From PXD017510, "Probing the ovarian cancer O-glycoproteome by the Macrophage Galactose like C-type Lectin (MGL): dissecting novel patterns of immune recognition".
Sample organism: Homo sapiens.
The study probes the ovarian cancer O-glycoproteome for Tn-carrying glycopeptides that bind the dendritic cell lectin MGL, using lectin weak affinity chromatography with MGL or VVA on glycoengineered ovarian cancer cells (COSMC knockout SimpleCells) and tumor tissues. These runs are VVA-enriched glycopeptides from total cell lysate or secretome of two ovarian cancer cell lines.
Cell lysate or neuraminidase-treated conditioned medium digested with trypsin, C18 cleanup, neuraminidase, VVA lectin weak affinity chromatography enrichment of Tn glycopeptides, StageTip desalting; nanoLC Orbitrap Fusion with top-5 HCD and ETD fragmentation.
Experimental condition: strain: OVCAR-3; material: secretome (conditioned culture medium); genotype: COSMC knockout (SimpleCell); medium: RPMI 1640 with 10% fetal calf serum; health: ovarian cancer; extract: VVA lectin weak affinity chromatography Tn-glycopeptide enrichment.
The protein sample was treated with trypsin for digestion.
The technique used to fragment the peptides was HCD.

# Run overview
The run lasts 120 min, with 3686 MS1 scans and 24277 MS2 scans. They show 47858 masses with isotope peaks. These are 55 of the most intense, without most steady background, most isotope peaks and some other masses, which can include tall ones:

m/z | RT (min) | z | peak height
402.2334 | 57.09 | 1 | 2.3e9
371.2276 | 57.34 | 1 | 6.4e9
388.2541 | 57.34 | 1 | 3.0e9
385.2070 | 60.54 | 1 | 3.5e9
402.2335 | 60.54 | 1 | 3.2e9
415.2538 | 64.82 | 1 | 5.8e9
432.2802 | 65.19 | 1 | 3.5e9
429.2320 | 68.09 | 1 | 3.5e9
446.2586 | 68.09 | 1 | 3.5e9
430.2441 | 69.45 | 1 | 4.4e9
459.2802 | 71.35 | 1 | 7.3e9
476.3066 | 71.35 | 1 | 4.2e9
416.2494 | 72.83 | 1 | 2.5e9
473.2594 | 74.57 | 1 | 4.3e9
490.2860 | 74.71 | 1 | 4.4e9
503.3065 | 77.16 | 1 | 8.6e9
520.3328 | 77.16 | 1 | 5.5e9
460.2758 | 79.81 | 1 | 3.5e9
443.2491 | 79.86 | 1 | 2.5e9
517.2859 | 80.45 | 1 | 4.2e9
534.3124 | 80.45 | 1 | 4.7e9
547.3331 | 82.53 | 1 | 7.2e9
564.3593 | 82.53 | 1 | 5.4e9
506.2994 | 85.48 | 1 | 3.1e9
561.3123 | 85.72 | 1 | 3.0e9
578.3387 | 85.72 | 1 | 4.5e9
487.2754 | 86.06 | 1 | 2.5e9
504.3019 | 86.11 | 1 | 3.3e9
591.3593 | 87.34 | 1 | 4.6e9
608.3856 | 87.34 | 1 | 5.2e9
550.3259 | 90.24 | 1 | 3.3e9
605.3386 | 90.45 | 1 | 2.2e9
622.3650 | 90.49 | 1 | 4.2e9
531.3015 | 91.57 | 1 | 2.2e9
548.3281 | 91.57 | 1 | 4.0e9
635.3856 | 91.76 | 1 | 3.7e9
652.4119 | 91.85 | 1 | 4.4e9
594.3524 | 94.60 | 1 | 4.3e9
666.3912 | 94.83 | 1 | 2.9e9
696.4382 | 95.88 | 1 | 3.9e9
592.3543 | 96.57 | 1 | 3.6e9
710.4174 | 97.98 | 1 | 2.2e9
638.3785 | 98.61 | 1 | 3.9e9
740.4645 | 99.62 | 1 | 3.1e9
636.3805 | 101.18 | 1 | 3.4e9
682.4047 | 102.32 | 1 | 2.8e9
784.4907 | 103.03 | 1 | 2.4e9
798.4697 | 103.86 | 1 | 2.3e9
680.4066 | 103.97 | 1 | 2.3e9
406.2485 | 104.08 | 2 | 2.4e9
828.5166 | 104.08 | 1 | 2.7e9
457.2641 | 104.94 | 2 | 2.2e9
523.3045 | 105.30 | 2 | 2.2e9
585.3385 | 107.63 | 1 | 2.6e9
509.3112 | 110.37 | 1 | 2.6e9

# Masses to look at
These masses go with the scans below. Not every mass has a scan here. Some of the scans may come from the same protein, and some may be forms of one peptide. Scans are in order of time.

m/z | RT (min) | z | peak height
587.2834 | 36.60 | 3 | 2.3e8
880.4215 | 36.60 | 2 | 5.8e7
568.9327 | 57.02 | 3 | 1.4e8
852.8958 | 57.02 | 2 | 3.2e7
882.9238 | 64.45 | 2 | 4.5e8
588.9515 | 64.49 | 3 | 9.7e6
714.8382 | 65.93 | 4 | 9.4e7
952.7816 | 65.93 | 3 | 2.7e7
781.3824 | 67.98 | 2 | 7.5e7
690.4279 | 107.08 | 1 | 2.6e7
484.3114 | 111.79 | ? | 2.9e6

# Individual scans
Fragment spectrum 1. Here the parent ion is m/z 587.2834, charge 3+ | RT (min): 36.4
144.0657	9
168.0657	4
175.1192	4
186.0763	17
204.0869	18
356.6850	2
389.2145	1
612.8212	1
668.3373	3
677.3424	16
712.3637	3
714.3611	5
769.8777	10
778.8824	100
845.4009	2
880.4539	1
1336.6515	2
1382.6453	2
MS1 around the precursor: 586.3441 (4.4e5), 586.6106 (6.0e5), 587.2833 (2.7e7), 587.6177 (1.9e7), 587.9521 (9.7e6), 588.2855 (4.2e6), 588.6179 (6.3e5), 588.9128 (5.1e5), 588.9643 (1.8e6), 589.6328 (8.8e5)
Interpreted peaks:
y1 175.1192
y6²⁺ 356.6850
y3 389.2145
y6 712.3637
y8 880.4539
Sequence: ET[+203.0794]RS[+203.0794]PAPPEVDR
How sure: very low

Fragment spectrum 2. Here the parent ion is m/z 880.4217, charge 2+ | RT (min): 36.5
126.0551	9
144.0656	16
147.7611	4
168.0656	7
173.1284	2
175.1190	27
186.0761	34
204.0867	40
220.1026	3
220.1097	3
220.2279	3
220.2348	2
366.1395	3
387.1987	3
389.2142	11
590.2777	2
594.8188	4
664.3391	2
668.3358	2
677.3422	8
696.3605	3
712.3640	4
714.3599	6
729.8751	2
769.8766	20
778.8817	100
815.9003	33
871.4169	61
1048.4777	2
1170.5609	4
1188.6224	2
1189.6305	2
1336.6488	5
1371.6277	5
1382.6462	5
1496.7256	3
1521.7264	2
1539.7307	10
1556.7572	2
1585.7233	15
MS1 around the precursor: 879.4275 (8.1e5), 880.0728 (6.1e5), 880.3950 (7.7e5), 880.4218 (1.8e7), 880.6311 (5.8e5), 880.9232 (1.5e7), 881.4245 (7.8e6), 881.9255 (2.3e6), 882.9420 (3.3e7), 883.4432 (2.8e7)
Interpreted peaks:
y1 175.1190
y3 389.2142
b3 590.2777
y6 712.3640
y11²⁺ 815.9003
precursor-H2O²⁺ 871.4169
b6 1048.4777
y9 1170.5609
b9 1371.6277
b11 1585.7233
Sequence: ET[+203.0794]RS[+203.0794]PAPPEVDR
How sure: low

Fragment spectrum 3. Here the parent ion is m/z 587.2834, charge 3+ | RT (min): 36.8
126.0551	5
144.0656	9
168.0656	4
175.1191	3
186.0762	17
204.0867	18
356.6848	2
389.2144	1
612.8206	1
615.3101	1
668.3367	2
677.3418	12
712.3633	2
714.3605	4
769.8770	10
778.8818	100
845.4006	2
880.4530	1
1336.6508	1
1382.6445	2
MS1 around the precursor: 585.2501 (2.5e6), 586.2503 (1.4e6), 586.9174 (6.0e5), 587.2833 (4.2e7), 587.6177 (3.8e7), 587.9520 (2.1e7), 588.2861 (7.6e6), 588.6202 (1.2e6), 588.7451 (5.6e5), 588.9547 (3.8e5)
Interpreted peaks:
y1 175.1191
y6²⁺ 356.6848
y3 389.2144
y5 615.3101
y6 712.3633
y8 880.4530
Sequence: ET[+203.0794]RS[+203.0794]PAPPEVDR
How sure: very low

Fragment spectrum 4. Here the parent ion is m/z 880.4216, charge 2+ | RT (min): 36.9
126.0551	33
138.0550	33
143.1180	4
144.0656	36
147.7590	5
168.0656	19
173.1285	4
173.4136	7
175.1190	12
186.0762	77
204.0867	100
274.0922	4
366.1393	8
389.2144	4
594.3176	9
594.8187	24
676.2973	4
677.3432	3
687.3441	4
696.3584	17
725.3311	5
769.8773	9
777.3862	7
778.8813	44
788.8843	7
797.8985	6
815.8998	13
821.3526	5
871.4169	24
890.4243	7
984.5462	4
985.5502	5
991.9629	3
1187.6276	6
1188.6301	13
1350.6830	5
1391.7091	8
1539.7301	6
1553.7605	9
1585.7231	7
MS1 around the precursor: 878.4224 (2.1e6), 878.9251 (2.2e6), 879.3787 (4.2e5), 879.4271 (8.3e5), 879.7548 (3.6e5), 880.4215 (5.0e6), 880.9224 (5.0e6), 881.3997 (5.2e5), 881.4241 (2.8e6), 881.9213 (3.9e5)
Interpreted peaks: nothing assigned
Sequence: unknown

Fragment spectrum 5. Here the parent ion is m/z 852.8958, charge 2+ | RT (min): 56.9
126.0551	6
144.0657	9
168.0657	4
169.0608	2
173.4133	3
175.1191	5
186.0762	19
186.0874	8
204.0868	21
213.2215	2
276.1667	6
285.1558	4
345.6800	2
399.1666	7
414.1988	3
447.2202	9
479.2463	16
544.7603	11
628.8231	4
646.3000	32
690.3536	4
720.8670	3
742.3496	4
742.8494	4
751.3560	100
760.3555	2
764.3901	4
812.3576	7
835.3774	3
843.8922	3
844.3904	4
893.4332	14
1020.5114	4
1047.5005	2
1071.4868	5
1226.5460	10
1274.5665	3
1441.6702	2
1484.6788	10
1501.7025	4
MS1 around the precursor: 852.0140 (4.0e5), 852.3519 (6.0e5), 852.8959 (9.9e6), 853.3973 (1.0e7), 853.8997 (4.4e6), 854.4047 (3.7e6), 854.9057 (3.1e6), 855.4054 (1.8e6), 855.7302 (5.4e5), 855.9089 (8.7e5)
Interpreted peaks:
b2-NH3 169.0608
y1 175.1191
b2 186.0874
b3 285.1558
int(PWD) 399.1666
b4 414.1988
y2 479.2463
y8²⁺ 646.3000
y10-H2O²⁺ 751.3560
y10²⁺ 760.3555
y4 764.3901
b7 812.3576
precursor-H2O²⁺ 843.8922
precursor-NH3²⁺ 844.3904
y5 893.4332
b10 1226.5460
y8-NH3 1274.5665
y10-H2O 1501.7025
Sequence: GQVEPWDERET[+203.0794]R
How sure: fairly high

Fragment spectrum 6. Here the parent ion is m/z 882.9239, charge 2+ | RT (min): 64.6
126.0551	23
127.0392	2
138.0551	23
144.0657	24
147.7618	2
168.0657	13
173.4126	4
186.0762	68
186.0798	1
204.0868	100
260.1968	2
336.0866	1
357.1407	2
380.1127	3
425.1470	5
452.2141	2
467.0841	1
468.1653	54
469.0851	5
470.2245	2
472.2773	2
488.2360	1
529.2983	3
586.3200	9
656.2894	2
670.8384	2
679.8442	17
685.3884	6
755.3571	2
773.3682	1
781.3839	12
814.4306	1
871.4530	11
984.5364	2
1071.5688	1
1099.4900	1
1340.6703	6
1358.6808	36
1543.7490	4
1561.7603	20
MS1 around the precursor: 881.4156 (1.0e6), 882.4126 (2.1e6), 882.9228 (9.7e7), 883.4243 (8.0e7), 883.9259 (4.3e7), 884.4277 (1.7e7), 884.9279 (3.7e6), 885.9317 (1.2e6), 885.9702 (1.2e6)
Interpreted peaks:
HexNAc fragment oxonium 138.0551
HexNAc fragment oxonium 144.0657
HexNAc-2H2O oxonium 168.0657
HexNAc-H2O oxonium 186.0762
HexNAc oxonium 204.0868
y2 260.1968
b4-H2O 357.1407
b5-H2O 470.2245
y4 472.2773
b5 488.2360
y5 529.2983
y6 586.3200
b7-H2O 656.2894
Y0²⁺ 679.8442
y7 685.3884
b8-H2O 755.3571
b8 773.3682
Y1²⁺ 781.3839
y8 814.4306
y9 871.4530
y10 984.5364
y11 1071.5688
b12 1099.4900
Y0 1358.6808
Y1 1561.7603
Sequence: EGTSLGEVGGPDLK plus O-linked sugar of composition HexNAc2 (+406.159 Da), site not determined
How sure: fairly high

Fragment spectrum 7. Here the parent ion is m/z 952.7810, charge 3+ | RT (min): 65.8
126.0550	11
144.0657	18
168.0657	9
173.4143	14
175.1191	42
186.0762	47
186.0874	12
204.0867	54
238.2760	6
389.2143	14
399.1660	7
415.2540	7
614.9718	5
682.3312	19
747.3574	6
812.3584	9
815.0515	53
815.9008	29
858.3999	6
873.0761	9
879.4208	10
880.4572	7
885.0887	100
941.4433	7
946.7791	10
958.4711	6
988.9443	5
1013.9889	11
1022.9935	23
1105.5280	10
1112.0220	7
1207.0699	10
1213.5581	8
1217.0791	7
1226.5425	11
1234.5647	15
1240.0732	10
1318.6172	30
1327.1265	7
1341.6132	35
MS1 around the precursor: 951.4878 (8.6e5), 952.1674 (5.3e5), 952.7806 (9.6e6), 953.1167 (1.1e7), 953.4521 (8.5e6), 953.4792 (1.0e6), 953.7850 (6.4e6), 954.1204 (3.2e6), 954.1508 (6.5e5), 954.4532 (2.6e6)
Interpreted peaks:
y1 175.1191
b2 186.0874
y3 389.2143
int(PWD) 399.1660
b7 812.3584
y11²⁺ 815.9008
y8 880.4572
precursor-H2O³⁺ 946.7791
y13²⁺ 958.4711
b13²⁺ 988.9443
y14-H2O²⁺ 1013.9889
y14²⁺ 1022.9935
y17-NH3²⁺ 1213.5581
b10 1226.5425
b18²⁺ 1234.5647
y19-H2O²⁺ 1327.1265
b20²⁺ 1341.6132
Sequence: GQVEPWDERET[+203.0794]RS[+203.0794]PAPPEVDR
How sure: low

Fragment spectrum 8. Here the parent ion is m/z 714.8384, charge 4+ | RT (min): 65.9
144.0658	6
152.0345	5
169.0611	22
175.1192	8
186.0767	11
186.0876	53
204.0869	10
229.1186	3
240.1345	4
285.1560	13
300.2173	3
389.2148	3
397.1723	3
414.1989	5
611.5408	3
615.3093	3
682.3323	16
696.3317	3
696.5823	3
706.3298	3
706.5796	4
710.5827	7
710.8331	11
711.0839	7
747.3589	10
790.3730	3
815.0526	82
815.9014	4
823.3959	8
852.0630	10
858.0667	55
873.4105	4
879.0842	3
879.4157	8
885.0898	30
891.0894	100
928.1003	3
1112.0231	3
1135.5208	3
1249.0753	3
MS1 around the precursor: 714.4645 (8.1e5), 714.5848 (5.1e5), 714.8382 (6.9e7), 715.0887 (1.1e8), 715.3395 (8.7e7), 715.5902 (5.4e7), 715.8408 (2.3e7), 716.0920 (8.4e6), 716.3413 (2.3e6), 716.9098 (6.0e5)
Interpreted peaks:
b2-NH3 169.0611
y1 175.1192
b2 186.0876
int(VE) 229.1186
b3 285.1560
y3 389.2148
b4-NH3 397.1723
b4 414.1989
y5 615.3093
y14³⁺ 682.3323
precursor-NH3⁴⁺ 710.5827
precursor-NH3⁴⁺ iso1 710.8331
precursor-NH3⁴⁺ iso2 711.0839
y17³⁺ 815.0526
y11²⁺ 815.9014
y18³⁺ 858.0667
y19³⁺ 891.0894
Sequence: GQVEPWDERET[+203.0794]RS[+203.0794]PAPPEVDR
How sure: very low

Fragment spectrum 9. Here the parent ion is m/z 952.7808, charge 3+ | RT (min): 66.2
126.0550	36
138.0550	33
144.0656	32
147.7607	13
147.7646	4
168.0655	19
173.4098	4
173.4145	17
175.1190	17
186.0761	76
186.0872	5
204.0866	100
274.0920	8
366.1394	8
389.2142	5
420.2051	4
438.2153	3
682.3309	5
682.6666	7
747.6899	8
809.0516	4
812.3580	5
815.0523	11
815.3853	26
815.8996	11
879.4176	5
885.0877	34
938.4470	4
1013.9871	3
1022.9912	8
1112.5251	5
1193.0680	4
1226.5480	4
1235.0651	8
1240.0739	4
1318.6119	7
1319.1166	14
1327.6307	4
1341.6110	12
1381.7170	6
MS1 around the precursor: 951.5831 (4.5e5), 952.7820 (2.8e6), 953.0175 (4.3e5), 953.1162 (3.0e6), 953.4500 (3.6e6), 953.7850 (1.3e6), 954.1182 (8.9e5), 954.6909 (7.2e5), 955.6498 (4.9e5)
Interpreted peaks:
y1 175.1190
b2 186.0872
y3 389.2142
b7 812.3580
y11²⁺ 815.8996
y14-H2O²⁺ 1013.9871
y14²⁺ 1022.9912
b10 1226.5480
b20²⁺ 1341.6110
Sequence: GQVEPWDERET[+203.0794]RS[+203.0794]PAPPEVDR
How sure: very low

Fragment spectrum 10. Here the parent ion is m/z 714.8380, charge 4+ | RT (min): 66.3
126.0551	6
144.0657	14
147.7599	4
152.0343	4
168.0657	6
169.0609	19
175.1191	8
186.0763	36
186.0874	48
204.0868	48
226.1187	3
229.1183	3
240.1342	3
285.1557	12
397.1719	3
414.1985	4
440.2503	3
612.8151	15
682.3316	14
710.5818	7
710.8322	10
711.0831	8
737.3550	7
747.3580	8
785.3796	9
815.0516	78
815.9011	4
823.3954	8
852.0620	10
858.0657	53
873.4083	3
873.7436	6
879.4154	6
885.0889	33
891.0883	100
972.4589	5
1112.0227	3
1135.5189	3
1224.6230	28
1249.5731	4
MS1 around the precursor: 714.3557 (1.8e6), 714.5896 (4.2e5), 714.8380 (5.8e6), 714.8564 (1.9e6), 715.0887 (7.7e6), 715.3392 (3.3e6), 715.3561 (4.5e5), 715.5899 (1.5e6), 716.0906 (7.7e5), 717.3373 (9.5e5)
Interpreted peaks:
b2-NH3 169.0609
y1 175.1191
b2 186.0874
int(VE) 229.1183
b3 285.1557
b4-NH3 397.1719
b4 414.1985
y14³⁺ 682.3316
precursor-NH3⁴⁺ 710.5818
precursor-NH3⁴⁺ iso1 710.8322
precursor-NH3⁴⁺ iso2 711.0831
y17³⁺ 815.0516
y11²⁺ 815.9011
y18³⁺ 858.0657
y19³⁺ 891.0883
Sequence: GQVEPWDERET[+203.0794]RS[+203.0794]PAPPEVDR
How sure: very low

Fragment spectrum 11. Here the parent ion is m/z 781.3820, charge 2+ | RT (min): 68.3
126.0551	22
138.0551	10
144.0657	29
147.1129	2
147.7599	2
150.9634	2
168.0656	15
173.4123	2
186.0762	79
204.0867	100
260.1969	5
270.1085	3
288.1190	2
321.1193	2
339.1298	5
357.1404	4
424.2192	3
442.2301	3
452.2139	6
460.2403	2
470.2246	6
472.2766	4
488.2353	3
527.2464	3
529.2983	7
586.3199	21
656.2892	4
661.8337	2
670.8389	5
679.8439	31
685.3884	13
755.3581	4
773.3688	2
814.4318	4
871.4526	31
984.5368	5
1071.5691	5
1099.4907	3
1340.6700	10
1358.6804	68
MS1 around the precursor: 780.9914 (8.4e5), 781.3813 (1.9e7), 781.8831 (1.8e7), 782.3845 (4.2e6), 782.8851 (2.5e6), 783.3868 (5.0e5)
Interpreted peaks:
HexNAc fragment oxonium 138.0551
HexNAc fragment oxonium 144.0657
y1 147.1129
HexNAc-2H2O oxonium 168.0656
HexNAc-H2O oxonium 186.0762
HexNAc oxonium 204.0867
y2 260.1969
b3-H2O 270.1085
b3 288.1190
b4-H2O 357.1404
a5 460.2403
b5-H2O 470.2246
y4 472.2766
b5 488.2353
b6-H2O 527.2464
y5 529.2983
y6 586.3199
b7-H2O 656.2892
Y0²⁺ 679.8439
y7 685.3884
b8-H2O 755.3581
b8 773.3688
y8 814.4318
y9 871.4526
y10 984.5368
y11 1071.5691
b12 1099.4907
Y0 1358.6804
Sequence: EGTSLGEVGGPDLK, carrying O-linked sugar of composition HexNAc1 (+203.079 Da) at an undetermined site
How sure: fairly high

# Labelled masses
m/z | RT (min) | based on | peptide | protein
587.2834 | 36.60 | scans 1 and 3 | ET[+203.0794]RS[+203.0794]PAPPEVDR (only a guess) | NID2, if the peptide is right
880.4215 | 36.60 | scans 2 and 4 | ET[+203.0794]RS[+203.0794]PAPPEVDR (only a guess) | NID2, if the peptide is right
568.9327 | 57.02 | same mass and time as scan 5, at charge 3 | GQVEPWDERET[+203.0794]R | NID2
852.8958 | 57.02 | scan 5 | GQVEPWDERET[+203.0794]R | NID2
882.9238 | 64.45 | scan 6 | EGTSLGEVGGPDLK + O-linked sugar of composition HexNAc2 (+406.159 Da) (site open) | NID2
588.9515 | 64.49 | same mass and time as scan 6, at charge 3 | EGTSLGEVGGPDLK plus O-linked sugar of composition HexNAc2 (+406.159 Da), site not determined | NID2
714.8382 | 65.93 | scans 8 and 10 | GQVEPWDERET[+203.0794]RS[+203.0794]PAPPEVDR (only a guess) | NID2, if the peptide is right
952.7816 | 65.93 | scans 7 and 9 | GQVEPWDERET[+203.0794]RS[+203.0794]PAPPEVDR (only a guess) | NID2, if the peptide is right
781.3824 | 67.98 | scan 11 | EGTSLGEVGGPDLK plus O-linked sugar of composition HexNAc1 (+203.079 Da), site not determined | NID2
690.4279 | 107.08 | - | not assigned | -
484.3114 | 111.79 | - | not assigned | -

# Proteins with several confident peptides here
- Scans 5, 6 and 11: 2 peptides of Nidogen-2 (NID2, Q14112). These scans cover residues 367-392 of its 1375 residues. Scans 1, 2, 3, 7, 8, 9 and 10 may belong here too.